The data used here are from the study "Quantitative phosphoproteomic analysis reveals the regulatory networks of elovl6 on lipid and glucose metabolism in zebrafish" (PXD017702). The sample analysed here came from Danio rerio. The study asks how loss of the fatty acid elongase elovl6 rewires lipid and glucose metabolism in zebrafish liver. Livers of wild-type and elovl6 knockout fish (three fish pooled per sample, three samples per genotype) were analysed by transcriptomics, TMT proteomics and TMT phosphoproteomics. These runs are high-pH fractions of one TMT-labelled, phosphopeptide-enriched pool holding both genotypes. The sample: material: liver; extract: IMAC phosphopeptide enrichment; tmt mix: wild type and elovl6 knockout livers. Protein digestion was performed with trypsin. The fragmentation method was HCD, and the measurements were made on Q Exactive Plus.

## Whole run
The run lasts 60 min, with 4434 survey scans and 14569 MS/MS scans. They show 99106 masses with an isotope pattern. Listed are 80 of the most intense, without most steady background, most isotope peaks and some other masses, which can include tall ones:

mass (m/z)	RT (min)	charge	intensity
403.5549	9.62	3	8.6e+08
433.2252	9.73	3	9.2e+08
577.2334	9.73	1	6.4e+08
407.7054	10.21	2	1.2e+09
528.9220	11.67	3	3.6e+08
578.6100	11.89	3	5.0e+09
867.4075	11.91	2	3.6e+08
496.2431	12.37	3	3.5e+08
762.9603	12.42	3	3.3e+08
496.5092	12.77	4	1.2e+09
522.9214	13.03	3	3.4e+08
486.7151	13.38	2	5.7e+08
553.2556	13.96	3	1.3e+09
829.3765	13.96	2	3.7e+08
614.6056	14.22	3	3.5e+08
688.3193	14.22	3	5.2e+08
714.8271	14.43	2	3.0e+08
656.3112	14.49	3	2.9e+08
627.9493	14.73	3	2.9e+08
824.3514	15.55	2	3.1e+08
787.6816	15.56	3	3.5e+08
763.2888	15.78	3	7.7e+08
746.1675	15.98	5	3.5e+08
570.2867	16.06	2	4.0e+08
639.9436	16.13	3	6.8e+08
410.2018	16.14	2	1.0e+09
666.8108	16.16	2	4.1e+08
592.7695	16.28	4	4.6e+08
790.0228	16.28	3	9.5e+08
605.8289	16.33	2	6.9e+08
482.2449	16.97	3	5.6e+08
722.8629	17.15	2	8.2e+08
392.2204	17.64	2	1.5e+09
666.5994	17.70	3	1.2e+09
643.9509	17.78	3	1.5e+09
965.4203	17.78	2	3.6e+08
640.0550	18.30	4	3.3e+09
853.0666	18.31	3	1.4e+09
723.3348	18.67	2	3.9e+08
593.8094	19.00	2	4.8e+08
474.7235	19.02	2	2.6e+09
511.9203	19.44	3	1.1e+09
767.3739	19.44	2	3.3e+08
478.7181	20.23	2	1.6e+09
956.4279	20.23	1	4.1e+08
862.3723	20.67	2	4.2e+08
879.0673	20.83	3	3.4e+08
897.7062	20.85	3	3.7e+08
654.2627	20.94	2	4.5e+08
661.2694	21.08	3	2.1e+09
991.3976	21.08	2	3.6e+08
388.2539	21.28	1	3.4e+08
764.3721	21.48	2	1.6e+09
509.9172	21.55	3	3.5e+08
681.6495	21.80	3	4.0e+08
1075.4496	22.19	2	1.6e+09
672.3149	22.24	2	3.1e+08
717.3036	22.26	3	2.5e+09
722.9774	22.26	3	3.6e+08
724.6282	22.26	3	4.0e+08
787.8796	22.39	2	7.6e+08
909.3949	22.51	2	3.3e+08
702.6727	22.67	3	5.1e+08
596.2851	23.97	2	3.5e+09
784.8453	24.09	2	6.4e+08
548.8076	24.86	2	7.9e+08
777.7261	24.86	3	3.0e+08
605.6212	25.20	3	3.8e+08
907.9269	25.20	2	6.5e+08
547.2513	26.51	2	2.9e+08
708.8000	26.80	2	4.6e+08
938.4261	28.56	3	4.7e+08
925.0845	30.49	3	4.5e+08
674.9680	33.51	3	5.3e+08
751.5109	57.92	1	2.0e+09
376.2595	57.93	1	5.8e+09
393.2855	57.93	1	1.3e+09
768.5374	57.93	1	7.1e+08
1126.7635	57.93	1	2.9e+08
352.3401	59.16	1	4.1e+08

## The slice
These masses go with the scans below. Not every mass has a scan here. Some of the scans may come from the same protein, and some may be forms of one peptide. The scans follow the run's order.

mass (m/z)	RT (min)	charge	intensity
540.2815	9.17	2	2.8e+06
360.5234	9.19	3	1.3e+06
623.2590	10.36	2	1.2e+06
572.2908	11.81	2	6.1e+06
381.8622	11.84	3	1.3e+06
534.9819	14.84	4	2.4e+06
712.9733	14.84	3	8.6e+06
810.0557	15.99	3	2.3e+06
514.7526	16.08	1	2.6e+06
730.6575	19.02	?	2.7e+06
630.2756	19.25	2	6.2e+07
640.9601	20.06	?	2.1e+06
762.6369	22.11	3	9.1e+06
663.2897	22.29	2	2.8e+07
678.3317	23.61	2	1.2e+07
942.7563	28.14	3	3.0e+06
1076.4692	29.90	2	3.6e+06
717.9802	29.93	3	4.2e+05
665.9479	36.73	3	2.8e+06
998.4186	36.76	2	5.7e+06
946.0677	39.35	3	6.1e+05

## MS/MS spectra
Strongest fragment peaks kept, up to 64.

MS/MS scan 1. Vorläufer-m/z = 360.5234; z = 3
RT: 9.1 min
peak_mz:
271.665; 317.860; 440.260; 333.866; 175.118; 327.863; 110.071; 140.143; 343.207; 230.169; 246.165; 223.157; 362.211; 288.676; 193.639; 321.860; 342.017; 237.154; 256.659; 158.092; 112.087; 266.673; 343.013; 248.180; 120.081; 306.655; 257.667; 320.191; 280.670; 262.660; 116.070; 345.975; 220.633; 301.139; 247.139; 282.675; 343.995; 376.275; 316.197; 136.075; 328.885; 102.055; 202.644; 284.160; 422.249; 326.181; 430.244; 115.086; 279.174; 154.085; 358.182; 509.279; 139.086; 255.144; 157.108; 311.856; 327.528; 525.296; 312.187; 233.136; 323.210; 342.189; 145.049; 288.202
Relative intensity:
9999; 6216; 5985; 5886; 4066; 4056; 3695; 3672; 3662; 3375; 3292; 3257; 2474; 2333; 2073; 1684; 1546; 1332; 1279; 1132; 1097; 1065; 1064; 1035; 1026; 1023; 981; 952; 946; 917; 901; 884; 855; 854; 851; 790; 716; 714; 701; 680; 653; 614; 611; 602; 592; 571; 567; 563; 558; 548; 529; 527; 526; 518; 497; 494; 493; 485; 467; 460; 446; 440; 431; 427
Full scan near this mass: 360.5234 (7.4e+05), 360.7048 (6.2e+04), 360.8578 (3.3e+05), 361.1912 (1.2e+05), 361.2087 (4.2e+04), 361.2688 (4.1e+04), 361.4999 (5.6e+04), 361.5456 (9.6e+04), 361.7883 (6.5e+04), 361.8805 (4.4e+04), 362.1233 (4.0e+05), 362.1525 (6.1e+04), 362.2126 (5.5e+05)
Candidate: (tmt)-RSS(ph)PPAR - probable
Fragment matches:
175.118: y1
343.207: y3
440.260: y4
220.633: y4++
193.639: b1++
237.154: b2++
157.108: y1-H2O
158.092: y1-NH3
326.181: y3-NH3
422.249: y4-H2O
509.279: y5-H3PO4
255.144: y5-H3PO4++
271.665: b3-H3PO4++
320.191: b4-H3PO4++
327.863: precursor-H3PO4+++
112.087: imm. R-NH3
230.169: tag ion

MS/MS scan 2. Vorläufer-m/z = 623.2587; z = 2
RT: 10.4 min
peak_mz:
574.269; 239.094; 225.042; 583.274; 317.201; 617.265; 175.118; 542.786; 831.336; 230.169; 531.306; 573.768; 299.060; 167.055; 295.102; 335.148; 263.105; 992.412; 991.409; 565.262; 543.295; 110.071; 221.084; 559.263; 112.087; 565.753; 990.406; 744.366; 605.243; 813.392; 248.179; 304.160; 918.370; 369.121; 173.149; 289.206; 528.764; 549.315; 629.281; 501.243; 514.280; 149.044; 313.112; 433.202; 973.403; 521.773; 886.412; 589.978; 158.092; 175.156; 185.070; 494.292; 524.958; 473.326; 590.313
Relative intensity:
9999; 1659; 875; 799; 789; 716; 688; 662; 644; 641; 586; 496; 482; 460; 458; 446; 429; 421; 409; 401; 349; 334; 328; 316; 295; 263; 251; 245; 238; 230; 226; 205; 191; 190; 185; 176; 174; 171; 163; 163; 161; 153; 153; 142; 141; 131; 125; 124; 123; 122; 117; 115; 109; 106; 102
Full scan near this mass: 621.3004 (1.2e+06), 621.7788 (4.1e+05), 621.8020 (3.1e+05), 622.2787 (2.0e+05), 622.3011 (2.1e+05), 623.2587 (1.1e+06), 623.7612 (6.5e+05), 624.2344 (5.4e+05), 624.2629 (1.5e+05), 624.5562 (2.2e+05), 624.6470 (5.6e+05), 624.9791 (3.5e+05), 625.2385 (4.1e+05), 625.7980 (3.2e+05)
Candidate: (tmt)-SPESNS(ph)C(cam)R - probable or (tmt)-SPES(ph)NSC(cam)R - outside chance
Too few site-determining ions to place the modification firmly.
Fragment matches (best match):
175.118: y1
335.148: y2
317.201: b1
543.295: b3
744.366: b5
158.092: y1-NH3
605.243: y5-H3PO4
831.336: y7-H3PO4
813.392: b6-H3PO4
289.206: a1
574.269: precursor-H3PO4++
112.087: imm. R-NH3
230.169: tag ion

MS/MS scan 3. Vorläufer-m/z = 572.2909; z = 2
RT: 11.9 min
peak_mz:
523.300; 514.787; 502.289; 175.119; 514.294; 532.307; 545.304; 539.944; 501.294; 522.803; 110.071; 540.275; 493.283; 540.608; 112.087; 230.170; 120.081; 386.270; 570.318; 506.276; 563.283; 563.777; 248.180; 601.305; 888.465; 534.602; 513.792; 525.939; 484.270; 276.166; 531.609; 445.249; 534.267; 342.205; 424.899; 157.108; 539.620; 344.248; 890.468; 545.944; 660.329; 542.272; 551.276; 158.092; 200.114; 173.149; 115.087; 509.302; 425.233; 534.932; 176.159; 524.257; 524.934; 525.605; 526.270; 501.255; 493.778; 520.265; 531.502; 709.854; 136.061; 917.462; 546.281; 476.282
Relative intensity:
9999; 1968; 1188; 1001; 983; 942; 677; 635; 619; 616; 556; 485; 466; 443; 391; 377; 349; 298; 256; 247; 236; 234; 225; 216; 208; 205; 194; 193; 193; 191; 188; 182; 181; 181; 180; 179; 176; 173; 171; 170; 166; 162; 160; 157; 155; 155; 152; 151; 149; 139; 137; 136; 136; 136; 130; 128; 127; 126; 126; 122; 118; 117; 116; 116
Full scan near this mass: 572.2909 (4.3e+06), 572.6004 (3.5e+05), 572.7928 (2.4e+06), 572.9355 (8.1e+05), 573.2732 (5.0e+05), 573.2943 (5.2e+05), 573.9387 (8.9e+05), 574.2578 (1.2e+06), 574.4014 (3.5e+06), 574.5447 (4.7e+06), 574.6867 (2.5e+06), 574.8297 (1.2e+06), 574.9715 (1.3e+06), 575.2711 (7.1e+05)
Candidate: (tmt)-RDS(ph)ISTR - secure
Fragment matches:
175.119: y1
276.166: y2
476.282: y4
386.270: b1
501.294: b2
157.108: y1-H2O
158.092: y1-NH3
545.304: y5-H3PO4
660.329: y6-H3PO4
484.270: b2-NH3
570.318: b3-H3PO4
342.205: b4-H3PO4++
523.300: precursor-H3PO4++
563.283: precursor-H2O++
563.777: precursor-NH3++
112.087: imm. R-NH3
230.170: tag ion

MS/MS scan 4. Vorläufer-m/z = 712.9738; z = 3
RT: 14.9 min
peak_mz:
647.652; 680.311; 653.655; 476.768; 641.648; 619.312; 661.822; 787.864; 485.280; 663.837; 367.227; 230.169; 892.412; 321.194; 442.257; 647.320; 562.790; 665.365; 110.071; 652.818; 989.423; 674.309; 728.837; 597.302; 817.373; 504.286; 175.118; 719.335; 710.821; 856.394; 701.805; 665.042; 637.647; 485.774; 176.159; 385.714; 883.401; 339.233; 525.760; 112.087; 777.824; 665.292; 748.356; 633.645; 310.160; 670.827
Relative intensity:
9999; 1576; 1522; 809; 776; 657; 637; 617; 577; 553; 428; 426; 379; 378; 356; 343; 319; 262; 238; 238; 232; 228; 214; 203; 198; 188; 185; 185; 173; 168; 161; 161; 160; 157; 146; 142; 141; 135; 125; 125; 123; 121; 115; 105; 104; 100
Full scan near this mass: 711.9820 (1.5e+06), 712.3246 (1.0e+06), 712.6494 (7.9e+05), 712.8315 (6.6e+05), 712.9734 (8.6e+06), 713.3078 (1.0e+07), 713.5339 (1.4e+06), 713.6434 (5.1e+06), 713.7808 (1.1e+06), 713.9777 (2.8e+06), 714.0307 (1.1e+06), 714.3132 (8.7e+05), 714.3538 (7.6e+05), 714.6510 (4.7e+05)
Candidate: (tmt)-HHDES(ph)GDS(ph)LERPVGGR - secure
Fragment matches:
175.118: y1
485.280: y5
321.194: y6++
385.714: y7++
442.257: y8++
525.760: y9++
367.227: b1
504.286: b2
619.312: b3
310.160: b3++
748.356: b4
476.768: y9-H3PO4++
562.790: y11-H3PO4++
817.373: b5-H3PO4
989.423: b7-H3PO4
777.824: b11-H3PO4++
339.233: a1
680.311: precursor-H3PO4+++
110.071: imm. H
112.087: imm. R-NH3
230.169: tag ion

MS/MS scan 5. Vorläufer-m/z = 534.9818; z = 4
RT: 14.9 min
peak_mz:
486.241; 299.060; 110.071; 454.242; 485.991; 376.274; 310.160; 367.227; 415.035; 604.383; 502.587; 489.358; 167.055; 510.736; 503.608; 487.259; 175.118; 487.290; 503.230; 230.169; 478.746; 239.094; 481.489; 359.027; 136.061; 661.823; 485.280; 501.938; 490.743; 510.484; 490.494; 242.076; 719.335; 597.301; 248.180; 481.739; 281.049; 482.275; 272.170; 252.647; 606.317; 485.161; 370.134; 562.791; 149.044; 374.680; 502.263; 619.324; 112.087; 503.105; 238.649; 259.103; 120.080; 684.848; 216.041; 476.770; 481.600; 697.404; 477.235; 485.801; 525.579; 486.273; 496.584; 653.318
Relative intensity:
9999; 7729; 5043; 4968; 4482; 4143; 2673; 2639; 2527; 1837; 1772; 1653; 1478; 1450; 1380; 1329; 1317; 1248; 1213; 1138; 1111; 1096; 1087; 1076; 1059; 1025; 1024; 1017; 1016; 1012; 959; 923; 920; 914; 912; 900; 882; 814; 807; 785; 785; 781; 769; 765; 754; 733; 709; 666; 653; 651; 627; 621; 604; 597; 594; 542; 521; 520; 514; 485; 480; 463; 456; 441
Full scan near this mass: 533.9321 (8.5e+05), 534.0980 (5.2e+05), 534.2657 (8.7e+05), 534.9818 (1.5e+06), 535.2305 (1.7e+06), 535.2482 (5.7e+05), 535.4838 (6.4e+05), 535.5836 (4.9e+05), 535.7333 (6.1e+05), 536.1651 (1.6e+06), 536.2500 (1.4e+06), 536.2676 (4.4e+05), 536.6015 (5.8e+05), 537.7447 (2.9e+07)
The same neutral mass as scan 4, in a different charge state and at about the same time. The peaks in common include scan 4's b1, b3++, y1 and y5.
Candidate: (tmt)-HHDES(ph)GDS(ph)LERPVGGR - secure
Fragment matches:
175.118: y1
485.280: y5
367.227: b1
252.647: b2++
310.160: b3++
374.680: b4++
476.770: y9-H3PO4++
562.791: y11-H3PO4++
486.273: b2-H2O
510.484: precursor-H3PO4++++
110.071: imm. H
112.087: imm. R-NH3
230.169: tag ion
510.736: precursor-H3PO4++++ isotope

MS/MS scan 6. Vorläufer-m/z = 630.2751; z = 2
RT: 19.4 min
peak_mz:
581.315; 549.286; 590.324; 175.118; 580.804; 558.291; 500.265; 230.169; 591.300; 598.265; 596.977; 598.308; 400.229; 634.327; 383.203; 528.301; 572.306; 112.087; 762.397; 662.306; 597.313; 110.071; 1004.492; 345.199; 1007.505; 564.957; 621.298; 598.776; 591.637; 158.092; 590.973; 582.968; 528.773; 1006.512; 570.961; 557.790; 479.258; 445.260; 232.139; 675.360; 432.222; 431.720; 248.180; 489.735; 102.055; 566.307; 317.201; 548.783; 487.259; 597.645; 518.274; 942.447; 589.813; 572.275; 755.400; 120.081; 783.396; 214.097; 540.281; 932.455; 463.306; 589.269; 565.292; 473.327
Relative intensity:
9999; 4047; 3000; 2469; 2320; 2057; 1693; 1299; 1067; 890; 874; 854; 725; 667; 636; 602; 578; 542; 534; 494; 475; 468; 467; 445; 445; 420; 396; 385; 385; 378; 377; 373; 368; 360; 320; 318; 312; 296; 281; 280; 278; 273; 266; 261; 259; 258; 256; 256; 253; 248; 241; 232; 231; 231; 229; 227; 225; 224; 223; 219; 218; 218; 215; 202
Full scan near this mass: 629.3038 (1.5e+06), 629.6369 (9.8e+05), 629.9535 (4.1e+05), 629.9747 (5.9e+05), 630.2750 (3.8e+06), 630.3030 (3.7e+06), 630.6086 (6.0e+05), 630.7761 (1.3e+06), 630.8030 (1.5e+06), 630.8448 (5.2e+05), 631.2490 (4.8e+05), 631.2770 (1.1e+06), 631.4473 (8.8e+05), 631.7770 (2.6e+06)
Candidate: (tmt)-GSGS(ph)PWM(ox)GR - probable or (tmt)-GS(ph)GSPWM(ox)GR - outside chance
Too few site-determining ions to place the modification firmly.
Fragment matches (best match):
175.118: y1
232.139: y2
662.306: y5
158.092: y1-NH3
598.308: y5-CH4SO
500.265: b4-H3PO4
597.313: b5-H3PO4
783.396: b6-H3PO4
112.087: imm. R-NH3
230.169: tag ion

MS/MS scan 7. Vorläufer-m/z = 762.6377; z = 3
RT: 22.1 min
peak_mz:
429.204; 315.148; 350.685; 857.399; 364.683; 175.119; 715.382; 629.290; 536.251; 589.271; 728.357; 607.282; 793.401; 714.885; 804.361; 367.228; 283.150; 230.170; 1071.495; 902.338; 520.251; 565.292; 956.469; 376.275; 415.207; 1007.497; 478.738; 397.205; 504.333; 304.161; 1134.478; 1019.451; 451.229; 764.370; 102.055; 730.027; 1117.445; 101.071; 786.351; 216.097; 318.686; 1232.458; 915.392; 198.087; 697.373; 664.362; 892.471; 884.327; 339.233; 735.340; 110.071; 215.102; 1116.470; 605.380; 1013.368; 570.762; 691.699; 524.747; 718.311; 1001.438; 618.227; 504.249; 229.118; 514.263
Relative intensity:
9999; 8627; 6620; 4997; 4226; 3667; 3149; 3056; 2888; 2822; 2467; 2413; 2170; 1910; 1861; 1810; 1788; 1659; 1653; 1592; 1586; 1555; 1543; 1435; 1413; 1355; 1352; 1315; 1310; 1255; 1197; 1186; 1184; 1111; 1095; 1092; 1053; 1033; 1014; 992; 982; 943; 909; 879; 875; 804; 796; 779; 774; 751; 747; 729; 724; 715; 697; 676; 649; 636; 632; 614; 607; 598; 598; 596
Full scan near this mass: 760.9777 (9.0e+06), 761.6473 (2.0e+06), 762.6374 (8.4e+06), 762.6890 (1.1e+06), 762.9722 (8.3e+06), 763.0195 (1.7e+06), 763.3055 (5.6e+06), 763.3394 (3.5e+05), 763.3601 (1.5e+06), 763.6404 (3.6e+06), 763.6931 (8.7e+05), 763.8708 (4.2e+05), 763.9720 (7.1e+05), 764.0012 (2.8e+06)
Candidate: (tmt)-HM(ox)DVEVDSQS(ph)QSS(ph)FER - favoured or (tmt)-HM(ox)DVEVDS(ph)QSQSS(ph)FER - outside chance
Too few site-determining ions to place the modification firmly.
Fragment matches (best match):
175.119: y1
304.161: y2
451.229: y3
618.227: y4
367.228: b1
514.263: b2
629.290: b3
315.148: b3++
728.357: b4
364.683: b4++
857.399: b5
429.204: b5++
956.469: b6
478.738: b6++
1071.495: b7
536.251: b7++
520.251: y4-H3PO4
607.282: y5-H3PO4
735.340: y6-H3PO4
902.338: y7-H3PO4
1232.458: y10-H3PO4
565.292: b3-CH4SO
664.362: b4-CH4SO
793.401: b5-CH4SO
892.471: b6-CH4SO
1007.497: b7-CH4SO
570.762: b8-H2O++
339.233: a1
198.087: internal-SQ-H2O
215.102: internal-DV
216.097: internal-SQ
229.118: internal-VE
101.071: imm. Q
102.055: imm. E
110.071: imm. H
230.170: tag ion

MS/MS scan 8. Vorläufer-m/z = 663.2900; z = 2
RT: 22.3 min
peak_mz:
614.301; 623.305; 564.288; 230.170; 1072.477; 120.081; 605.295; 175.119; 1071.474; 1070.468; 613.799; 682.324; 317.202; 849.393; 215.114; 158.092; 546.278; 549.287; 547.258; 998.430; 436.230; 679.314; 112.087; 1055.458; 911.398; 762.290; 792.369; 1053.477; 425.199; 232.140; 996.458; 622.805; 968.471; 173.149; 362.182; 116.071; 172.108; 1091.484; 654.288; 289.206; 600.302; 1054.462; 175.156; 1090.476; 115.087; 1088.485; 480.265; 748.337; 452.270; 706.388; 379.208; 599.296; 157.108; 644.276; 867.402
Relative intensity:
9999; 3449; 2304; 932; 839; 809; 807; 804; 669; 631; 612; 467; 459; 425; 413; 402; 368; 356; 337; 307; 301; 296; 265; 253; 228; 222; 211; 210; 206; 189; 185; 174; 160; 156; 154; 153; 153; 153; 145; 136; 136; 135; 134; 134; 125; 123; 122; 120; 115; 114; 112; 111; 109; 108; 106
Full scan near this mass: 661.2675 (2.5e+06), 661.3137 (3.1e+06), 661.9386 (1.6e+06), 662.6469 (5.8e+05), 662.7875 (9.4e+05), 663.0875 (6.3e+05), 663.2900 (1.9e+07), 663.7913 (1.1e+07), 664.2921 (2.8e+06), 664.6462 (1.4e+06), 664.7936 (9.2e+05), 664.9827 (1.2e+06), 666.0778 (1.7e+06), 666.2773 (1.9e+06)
Candidate: (tmt)-SYS(ph)DQGFGR - secure
Fragment matches:
175.119: y1
232.140: y2
379.208: y3
436.230: y4
564.288: y5
679.314: y6
317.202: b1
480.265: b2
762.290: b4
157.108: y1-H2O
158.092: y1-NH3
215.114: y2-NH3
362.182: y3-NH3
547.258: y5-NH3
748.337: y7-H3PO4
911.398: y8-H3PO4
549.287: b3-H3PO4
792.369: b5-H3PO4
849.393: b6-H3PO4
996.458: b7-H3PO4
1053.477: b8-H3PO4
289.206: a1
452.270: a2
614.301: precursor-H3PO4++
654.288: precursor-H2O++
112.087: imm. R-NH3
120.081: imm. F
230.170: tag ion

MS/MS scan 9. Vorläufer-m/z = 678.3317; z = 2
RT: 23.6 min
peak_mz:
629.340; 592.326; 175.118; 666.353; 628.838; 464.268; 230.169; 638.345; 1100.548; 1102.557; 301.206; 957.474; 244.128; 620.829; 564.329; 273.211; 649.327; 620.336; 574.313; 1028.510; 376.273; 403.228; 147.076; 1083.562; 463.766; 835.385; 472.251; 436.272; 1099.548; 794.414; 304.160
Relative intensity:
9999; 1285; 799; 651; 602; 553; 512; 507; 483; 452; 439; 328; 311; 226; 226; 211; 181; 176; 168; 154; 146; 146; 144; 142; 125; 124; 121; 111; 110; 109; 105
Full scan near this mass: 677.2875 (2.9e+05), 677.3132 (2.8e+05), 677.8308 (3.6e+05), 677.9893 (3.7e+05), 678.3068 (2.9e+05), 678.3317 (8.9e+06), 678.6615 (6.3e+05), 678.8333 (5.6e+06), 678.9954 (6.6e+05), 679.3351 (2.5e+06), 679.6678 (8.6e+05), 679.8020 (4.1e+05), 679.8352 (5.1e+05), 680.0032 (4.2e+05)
Candidate: (tmt)-AYQPPS(ph)VER - secure
Fragment matches:
175.118: y1
304.160: y2
403.228: y3
301.206: b1
464.268: b2
592.326: b3
472.251: y4-H3PO4
666.353: y6-H3PO4
794.414: y7-H3PO4
957.474: y8-H3PO4
574.313: b3-H2O
1083.562: b8-H3PO4
273.211: a1
436.272: a2
564.329: a3
629.340: precursor-H3PO4++
230.169: tag ion

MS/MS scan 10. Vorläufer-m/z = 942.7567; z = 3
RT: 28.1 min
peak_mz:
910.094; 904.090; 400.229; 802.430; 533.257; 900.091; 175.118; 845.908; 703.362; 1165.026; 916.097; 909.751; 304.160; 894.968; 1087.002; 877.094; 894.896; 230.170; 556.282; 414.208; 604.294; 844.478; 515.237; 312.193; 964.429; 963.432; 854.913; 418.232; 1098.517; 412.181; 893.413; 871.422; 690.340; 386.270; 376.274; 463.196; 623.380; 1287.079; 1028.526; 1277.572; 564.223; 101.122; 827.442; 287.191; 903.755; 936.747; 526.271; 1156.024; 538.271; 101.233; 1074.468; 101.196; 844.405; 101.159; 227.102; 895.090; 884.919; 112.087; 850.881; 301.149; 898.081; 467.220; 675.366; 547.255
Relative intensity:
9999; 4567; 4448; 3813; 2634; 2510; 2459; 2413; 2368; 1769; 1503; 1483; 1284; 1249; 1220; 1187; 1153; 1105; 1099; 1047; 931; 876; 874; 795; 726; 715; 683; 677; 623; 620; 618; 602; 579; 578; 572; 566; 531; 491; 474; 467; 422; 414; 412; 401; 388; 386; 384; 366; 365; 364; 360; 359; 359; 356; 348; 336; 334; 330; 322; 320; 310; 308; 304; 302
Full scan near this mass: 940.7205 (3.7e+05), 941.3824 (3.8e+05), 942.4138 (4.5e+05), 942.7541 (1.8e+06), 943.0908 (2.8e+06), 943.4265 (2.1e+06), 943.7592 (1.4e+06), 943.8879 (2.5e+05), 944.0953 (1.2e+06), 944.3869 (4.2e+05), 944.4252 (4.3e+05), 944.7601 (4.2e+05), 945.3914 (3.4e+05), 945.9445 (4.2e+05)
Candidate: (tmt)-GMDAVVPEGQVGSQDSDRDSS(ph)PQR - probable
Fragment matches:
175.118: y1
400.229: y3
463.196: y7++
564.223: y9++
287.191: b1
418.232: b2
533.257: b3
604.294: b4
703.362: b5
802.430: b6
1028.526: b8
1087.002: b19++
556.282: y5-H3PO4
414.208: y7-H3PO4++
515.237: y9-H3PO4++
850.881: y16-H3PO4++
1098.517: y21-H3PO4++
1156.024: y22-H3PO4++
1165.026: b21-H3PO4++
1277.572: b23-H3PO4++
675.366: a5
910.094: precursor-H3PO4+++
936.747: precursor-H2O+++
227.102: internal-PE
412.181: internal-PEGQ
112.087: imm. R-NH3
230.170: tag ion

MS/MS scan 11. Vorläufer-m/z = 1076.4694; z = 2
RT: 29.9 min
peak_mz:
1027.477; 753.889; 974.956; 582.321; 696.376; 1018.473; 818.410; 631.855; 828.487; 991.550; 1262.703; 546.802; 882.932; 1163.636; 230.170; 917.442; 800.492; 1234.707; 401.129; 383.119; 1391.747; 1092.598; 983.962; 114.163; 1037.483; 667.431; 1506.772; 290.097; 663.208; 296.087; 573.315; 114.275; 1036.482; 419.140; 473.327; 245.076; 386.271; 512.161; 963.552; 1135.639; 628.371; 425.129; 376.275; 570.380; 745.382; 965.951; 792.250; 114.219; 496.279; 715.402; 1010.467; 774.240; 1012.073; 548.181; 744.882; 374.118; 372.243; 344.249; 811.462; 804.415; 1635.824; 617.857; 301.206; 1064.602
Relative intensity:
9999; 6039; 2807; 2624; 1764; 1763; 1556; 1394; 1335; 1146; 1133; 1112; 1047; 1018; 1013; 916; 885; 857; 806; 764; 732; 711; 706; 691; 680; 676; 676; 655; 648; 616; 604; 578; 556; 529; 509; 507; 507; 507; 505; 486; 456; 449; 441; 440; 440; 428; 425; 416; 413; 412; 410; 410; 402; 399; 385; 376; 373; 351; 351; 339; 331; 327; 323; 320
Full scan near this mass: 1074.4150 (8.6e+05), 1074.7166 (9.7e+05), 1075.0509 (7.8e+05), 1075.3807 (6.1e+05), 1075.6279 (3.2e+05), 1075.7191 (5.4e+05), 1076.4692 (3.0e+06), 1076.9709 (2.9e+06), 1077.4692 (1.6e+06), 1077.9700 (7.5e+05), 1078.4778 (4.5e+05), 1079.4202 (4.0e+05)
Candidate: (tmt)-RNQSIYTAVEDEES(ph)DS - secure
Fragment matches:
386.271: b1
628.371: b3
715.402: b4
828.487: b5
991.550: b6
1092.598: b7
1163.636: b8
582.321: b8++
1262.703: b9
631.855: b9++
1391.747: b10
696.376: b10++
1506.772: b11
753.889: b11++
1635.824: b12
818.410: b12++
882.932: b13++
290.097: y3-H3PO4
419.140: y4-H3PO4
548.181: y5-H3PO4
663.208: y6-H3PO4
792.250: y7-H3PO4
811.462: b5-NH3
573.315: b8-H2O++
744.882: b11-H2O++
745.382: b11-NH3++
917.442: b14-H3PO4++
974.956: b15-H3PO4++
800.492: a5
963.552: a6
1064.602: a7
1135.639: a8
1234.707: a9
1027.477: precursor-H3PO4++
245.076: internal-ED
374.118: internal-EDE
230.170: tag ion

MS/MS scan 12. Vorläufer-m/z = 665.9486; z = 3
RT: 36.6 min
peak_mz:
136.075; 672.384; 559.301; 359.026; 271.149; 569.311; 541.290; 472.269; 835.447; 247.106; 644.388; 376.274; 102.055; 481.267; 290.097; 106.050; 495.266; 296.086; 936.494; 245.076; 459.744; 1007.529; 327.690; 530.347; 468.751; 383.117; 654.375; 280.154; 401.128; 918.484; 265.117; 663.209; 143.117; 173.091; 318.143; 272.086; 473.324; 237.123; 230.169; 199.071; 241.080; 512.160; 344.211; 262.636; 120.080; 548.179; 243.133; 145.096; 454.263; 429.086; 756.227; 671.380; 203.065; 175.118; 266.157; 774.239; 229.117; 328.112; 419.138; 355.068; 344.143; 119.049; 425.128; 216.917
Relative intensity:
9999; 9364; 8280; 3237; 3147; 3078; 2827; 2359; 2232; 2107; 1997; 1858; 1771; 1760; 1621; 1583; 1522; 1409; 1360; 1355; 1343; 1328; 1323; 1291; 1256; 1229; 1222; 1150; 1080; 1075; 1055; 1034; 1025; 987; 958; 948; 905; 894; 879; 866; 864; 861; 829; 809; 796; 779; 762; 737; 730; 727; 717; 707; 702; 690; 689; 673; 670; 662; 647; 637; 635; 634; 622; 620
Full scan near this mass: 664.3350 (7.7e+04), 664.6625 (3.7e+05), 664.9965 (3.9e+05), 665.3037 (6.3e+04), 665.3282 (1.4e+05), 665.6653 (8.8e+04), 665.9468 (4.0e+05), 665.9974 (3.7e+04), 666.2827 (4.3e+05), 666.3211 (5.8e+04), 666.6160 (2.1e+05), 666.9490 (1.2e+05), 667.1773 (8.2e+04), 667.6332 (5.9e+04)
Compared with scan 11, this peptide measures about 156.10 Da lighter. Shifted by that mass: that scan's b3 to 472.269 (b2 here), b4 to 559.301 (b3 here), b5 to 672.384 (b4 here), b6 to 835.447 (b5 here), b7 to 936.494 (b6 here).
Candidate: (tmt)-NQSIYTAVEDEES(ph)DS - uncertain or (tmt)-NQSIYTAVEDEESDS(ph) - uncertain
Too few site-determining ions to place the modification firmly.
Fragment matches (best match):
106.050: y1
344.211: b1
472.269: b2
559.301: b3
672.384: b4
835.447: b5
936.494: b6
1007.529: b7
203.065: y2-H2O
290.097: y3-H3PO4
419.138: y4-H3PO4
548.179: y5-H3PO4
663.209: y6-H3PO4
454.263: b2-H2O
541.290: b3-H2O
654.375: b4-H2O
918.484: b6-H2O
644.388: a4
145.096: internal-TA-CO
173.091: internal-TA
229.117: internal-VE
237.123: internal-YT-CO
245.076: internal-ED
247.106: internal-YT-H2O
265.117: internal-YT
344.143: internal-VED
102.055: imm. E
136.075: imm. Y
230.169: tag ion

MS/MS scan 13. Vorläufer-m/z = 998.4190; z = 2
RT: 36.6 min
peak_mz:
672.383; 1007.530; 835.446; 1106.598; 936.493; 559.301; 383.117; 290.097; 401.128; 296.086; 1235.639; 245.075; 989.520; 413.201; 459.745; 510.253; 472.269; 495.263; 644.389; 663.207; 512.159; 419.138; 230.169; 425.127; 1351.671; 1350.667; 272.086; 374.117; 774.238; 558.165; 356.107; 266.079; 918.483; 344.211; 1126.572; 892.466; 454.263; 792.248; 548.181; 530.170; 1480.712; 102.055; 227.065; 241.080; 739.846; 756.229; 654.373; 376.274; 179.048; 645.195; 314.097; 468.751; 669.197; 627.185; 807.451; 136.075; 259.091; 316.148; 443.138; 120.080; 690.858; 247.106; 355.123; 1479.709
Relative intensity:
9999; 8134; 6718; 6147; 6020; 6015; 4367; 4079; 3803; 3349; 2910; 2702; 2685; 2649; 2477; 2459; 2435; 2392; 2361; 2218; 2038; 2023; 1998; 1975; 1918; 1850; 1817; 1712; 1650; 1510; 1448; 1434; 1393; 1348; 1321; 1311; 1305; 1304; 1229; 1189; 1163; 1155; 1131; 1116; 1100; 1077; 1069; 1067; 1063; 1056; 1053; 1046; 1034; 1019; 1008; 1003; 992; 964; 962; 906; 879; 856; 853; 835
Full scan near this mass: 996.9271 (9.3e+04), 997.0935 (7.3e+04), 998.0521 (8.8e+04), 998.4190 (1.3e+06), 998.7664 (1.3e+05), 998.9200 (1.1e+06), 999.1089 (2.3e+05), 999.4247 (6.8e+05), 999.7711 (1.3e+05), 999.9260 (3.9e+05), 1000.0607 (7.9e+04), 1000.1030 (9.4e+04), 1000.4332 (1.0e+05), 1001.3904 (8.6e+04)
Relative to scan 11, the neutral mass is about 156.10 Da lighter. Moved by the same mass: that scan's b3 to 472.269 (b2 here), b4 to 559.301 (b3 here), b5 to 672.383 (b4 here), b6 to 835.446 (b5 here), b7 to 936.493 (b6 here).
Candidate: (tmt)-NQSIYTAVEDEES(ph)DS - uncertain or (tmt)-NQSIYTAVEDEESDS(ph) - uncertain
Too few site-determining ions to place the modification firmly.
Fragment matches (best match):
344.211: b1
472.269: b2
559.301: b3
672.383: b4
835.446: b5
936.493: b6
1007.530: b7
1106.598: b8
1235.639: b9
1350.667: b10
1479.709: b11
290.097: y3-H3PO4
419.138: y4-H3PO4
548.181: y5-H3PO4
663.207: y6-H3PO4
792.248: y7-H3PO4
454.263: b2-H2O
654.373: b4-H2O
918.483: b6-H2O
989.520: b7-H2O
644.389: a4
807.451: a5
227.065: internal-ED-H2O
241.080: internal-EE-H2O
245.075: internal-ED
259.091: internal-EE
356.107: internal-EDE-H2O
374.117: internal-EDE
102.055: imm. E
136.075: imm. Y
230.169: tag ion
1351.671: b10 isotope
1480.712: b11 isotope

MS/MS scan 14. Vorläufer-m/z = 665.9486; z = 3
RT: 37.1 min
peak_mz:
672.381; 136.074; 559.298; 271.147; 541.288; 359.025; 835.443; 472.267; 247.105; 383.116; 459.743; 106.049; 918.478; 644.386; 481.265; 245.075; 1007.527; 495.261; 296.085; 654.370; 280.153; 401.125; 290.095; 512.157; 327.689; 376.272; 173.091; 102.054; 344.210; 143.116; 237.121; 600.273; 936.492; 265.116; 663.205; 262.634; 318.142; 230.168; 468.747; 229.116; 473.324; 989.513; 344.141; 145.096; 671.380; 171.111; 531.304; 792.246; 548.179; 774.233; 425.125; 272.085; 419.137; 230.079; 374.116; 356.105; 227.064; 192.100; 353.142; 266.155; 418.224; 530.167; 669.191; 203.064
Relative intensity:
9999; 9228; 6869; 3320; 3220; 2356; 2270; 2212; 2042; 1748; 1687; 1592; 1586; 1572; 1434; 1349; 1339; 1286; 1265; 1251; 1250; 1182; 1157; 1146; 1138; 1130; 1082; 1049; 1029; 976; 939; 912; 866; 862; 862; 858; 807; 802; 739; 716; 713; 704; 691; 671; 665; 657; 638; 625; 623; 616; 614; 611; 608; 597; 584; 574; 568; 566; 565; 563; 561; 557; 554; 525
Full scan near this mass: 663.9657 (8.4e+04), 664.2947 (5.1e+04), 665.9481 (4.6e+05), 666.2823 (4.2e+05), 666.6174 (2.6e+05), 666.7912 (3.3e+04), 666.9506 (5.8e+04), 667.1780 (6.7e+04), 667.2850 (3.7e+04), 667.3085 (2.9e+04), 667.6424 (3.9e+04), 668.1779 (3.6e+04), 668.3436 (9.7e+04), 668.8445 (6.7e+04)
Against scan 11, this peptide measures about 156.10 Da lighter. Moved by the same mass: scan 11's b3 to 472.267 (b2 here), b4 to 559.298 (b3 here), b5 to 672.381 (b4 here), b6 to 835.443 (b5 here), b7 to 936.492 (b6 here).
Candidate: (tmt)-NQSIYTAVEDEES(ph)DS - favoured or (tmt)-NQSIYTAVEDEESDS(ph) - outside chance
Too few site-determining ions to place the modification firmly.
Fragment matches (best match):
106.049: y1
344.210: b1
472.267: b2
559.298: b3
672.381: b4
835.443: b5
936.492: b6
1007.527: b7
203.064: y2-H2O
290.095: y3-H3PO4
419.137: y4-H3PO4
548.179: y5-H3PO4
663.205: y6-H3PO4
792.246: y7-H3PO4
541.288: b3-H2O
654.370: b4-H2O
918.478: b6-H2O
989.513: b7-H2O
531.304: a3
644.386: a4
143.116: internal-AV-CO
145.096: internal-TA-CO
171.111: internal-AV
173.091: internal-TA
227.064: internal-ED-H2O
229.116: internal-VE
237.121: internal-YT-CO
245.075: internal-ED
247.105: internal-YT-H2O
265.116: internal-YT
344.141: internal-VED
356.105: internal-EDE-H2O
374.116: internal-EDE
102.054: imm. E
136.074: imm. Y
230.168: tag ion

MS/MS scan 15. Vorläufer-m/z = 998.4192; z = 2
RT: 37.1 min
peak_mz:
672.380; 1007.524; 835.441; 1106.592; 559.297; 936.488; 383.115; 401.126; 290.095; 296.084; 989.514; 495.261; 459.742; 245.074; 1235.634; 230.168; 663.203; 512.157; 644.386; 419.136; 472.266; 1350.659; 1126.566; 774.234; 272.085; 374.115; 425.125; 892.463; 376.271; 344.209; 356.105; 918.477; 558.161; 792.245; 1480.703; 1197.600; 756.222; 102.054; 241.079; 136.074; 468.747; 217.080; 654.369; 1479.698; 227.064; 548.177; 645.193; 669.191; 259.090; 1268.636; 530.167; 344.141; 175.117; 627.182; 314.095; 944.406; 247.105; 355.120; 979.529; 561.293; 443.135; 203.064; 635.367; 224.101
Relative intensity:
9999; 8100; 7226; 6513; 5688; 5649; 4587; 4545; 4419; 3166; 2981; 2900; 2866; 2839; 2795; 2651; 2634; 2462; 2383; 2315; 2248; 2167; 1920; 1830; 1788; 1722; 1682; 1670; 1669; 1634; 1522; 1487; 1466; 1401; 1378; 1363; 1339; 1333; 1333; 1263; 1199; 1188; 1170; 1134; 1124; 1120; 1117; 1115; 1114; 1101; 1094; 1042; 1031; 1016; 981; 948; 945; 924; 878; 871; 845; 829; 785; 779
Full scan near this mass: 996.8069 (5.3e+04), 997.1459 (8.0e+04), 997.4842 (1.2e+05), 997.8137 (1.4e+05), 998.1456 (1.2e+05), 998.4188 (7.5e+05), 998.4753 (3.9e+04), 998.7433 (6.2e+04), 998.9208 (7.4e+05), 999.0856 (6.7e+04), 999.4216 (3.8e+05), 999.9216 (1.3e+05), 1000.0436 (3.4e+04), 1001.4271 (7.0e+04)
Relative to scan 11, the neutral mass is about 156.10 Da lighter. Shifted by that mass: scan 11's b3 to 472.266 (b2 here), b4 to 559.297 (b3 here), b5 to 672.380 (b4 here), b6 to 835.441 (b5 here), b7 to 936.488 (b6 here).
Candidate: (tmt)-NQSIYTAVEDEES(ph)DS - favoured or (tmt)-NQSIYTAVEDEESDS(ph) - outside chance
Too few site-determining ions to place the modification firmly.
Fragment matches (best match):
344.209: b1
472.266: b2
559.297: b3
672.380: b4
835.441: b5
936.488: b6
1007.524: b7
1106.592: b8
1235.634: b9
1350.659: b10
1479.698: b11
203.064: y2-H2O
290.095: y3-H3PO4
419.136: y4-H3PO4
548.177: y5-H3PO4
663.203: y6-H3PO4
792.245: y7-H3PO4
654.369: b4-H2O
918.477: b6-H2O
989.514: b7-H2O
644.386: a4
979.529: a7
217.080: internal-ED-CO
227.064: internal-ED-H2O
241.079: internal-EE-H2O
245.074: internal-ED
259.090: internal-EE
344.141: internal-VED
356.105: internal-EDE-H2O
374.115: internal-EDE
102.054: imm. E
136.074: imm. Y
230.168: tag ion
1480.703: b11 isotope

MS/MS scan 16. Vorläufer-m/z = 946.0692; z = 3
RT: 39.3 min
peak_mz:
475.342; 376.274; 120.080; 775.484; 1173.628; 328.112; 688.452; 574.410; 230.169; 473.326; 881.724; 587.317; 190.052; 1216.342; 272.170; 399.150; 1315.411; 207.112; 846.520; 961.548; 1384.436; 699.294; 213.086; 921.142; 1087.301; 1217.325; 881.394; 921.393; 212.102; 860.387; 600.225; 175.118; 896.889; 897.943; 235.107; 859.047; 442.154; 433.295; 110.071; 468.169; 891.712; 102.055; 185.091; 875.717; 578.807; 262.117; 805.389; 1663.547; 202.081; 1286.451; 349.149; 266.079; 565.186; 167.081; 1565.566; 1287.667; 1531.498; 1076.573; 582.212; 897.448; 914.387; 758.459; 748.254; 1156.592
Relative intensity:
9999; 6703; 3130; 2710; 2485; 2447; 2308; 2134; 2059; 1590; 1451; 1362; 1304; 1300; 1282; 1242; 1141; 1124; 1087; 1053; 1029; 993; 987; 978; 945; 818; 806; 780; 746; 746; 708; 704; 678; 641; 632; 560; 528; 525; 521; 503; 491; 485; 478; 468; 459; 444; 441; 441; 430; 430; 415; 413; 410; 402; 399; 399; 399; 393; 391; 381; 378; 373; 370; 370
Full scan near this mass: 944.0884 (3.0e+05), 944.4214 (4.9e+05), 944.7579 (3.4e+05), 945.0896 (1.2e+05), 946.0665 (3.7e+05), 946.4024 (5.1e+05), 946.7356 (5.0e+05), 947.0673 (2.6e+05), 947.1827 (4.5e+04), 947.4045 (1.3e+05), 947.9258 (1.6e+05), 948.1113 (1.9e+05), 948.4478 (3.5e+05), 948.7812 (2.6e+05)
Candidate: (ac)-M(ox)EEYHS(ph)GDEVSFNPDDASNVVK(tmt) - favoured or (ac)-M(ox)EEY(ph)HSGDEVSFNPDDASNVVK(tmt) - outside chance
Too few site-determining ions to place the modification firmly.
Fragment matches (best match):
376.274: y1
475.342: y2
574.410: y3
688.452: y4
775.484: y5
846.520: y6
961.548: y7
1076.573: y8
1173.628: y9
587.317: y9++
1287.667: y10
190.052: b1
748.254: b5
1087.301: b8
1216.342: b9
1315.411: b10
1663.547: b13
758.459: y5-NH3
1156.592: y9-NH3
578.807: y9-NH3++
1384.436: b11-H2O
1531.498: b12-H2O
1565.566: b13-H3PO4
185.091: internal-PD-CO
202.081: internal-SN
207.112: internal-SF-CO
212.102: internal-NP
213.086: internal-PD
235.107: internal-SF
262.117: internal-FN
328.112: internal-PDD
349.149: internal-SFN
399.150: internal-PDDA
442.154: internal-NPDD
600.225: internal-PDDASN
102.055: imm. E
110.071: imm. H
120.080: imm. F
230.169: tag ion

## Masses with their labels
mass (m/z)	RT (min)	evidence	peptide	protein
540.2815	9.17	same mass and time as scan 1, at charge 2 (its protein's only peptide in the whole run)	(tmt)-RSS(ph)PPAR	srsf3a (rests on one peptide)
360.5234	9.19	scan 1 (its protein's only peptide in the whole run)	(tmt)-RSS(ph)PPAR	srsf3a (rests on one peptide)
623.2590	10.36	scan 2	(tmt)-SPESNS(ph)C(cam)R (site uncertain)	peak1
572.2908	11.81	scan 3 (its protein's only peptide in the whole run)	(tmt)-RDS(ph)ISTR	agtr2 (rests on one peptide)
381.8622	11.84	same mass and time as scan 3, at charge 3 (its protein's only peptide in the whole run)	(tmt)-RDS(ph)ISTR	agtr2 (rests on one peptide)
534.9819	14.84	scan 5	(tmt)-HHDES(ph)GDS(ph)LERPVGGR	peak1
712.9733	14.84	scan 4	(tmt)-HHDES(ph)GDS(ph)LERPVGGR	peak1
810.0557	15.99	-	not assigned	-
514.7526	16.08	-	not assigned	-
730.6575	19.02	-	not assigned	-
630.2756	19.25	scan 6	(tmt)-GSGS(ph)PWM(ox)GR (site uncertain)	arfgef2
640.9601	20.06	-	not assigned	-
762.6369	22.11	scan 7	(tmt)-HM(ox)DVEVDSQS(ph)QSS(ph)FER (site uncertain)	arfgef2
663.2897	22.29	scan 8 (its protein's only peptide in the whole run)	(tmt)-SYS(ph)DQGFGR	prrg3 (rests on one peptide)
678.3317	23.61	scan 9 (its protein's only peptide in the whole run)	(tmt)-AYQPPS(ph)VER	nktr (rests on one peptide)
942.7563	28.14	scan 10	(tmt)-GMDAVVPEGQVGSQDSDRDSS(ph)PQR	dbr1
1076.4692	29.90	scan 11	(tmt)-RNQSIYTAVEDEES(ph)DS	dbr1
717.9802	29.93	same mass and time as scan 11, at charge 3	(tmt)-RNQSIYTAVEDEES(ph)DS	dbr1
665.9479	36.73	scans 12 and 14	(tmt)-NQSIYTAVEDEES(ph)DS (site uncertain)	dbr1
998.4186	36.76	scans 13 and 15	(tmt)-NQSIYTAVEDEES(ph)DS (site uncertain)	dbr1
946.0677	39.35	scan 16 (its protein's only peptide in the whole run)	(ac)-M(ox)EEYHS(ph)GDEVSFNPDDASNVVK(tmt) (site uncertain)	dynlt3 (rests on one peptide)

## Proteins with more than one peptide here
- Scans 2, 4 and 5: 2 peptides of Inactive tyrosine-protein kinase PEAK1 (peak1, A0ACD6B757). These scans cover residues 1087-1094 and 1203-1218 of its 1725 residues.
- Scans 6 and 7: 2 peptides of ADP-ribosylation factor guanine nucleotide-exchange factor 2 (brefeldin A-inhibited) (arfgef2, E7FCG1). These scans cover residues 256-264 and 1559-1574 of its 1846 residues.
- Scans 10, 11, 12, 13, 14 and 15: 3 peptides of Lariat debranching enzyme (dbr1, Q7T3E4). These scans cover residues 453-476 and 553-568 of its 568 residues.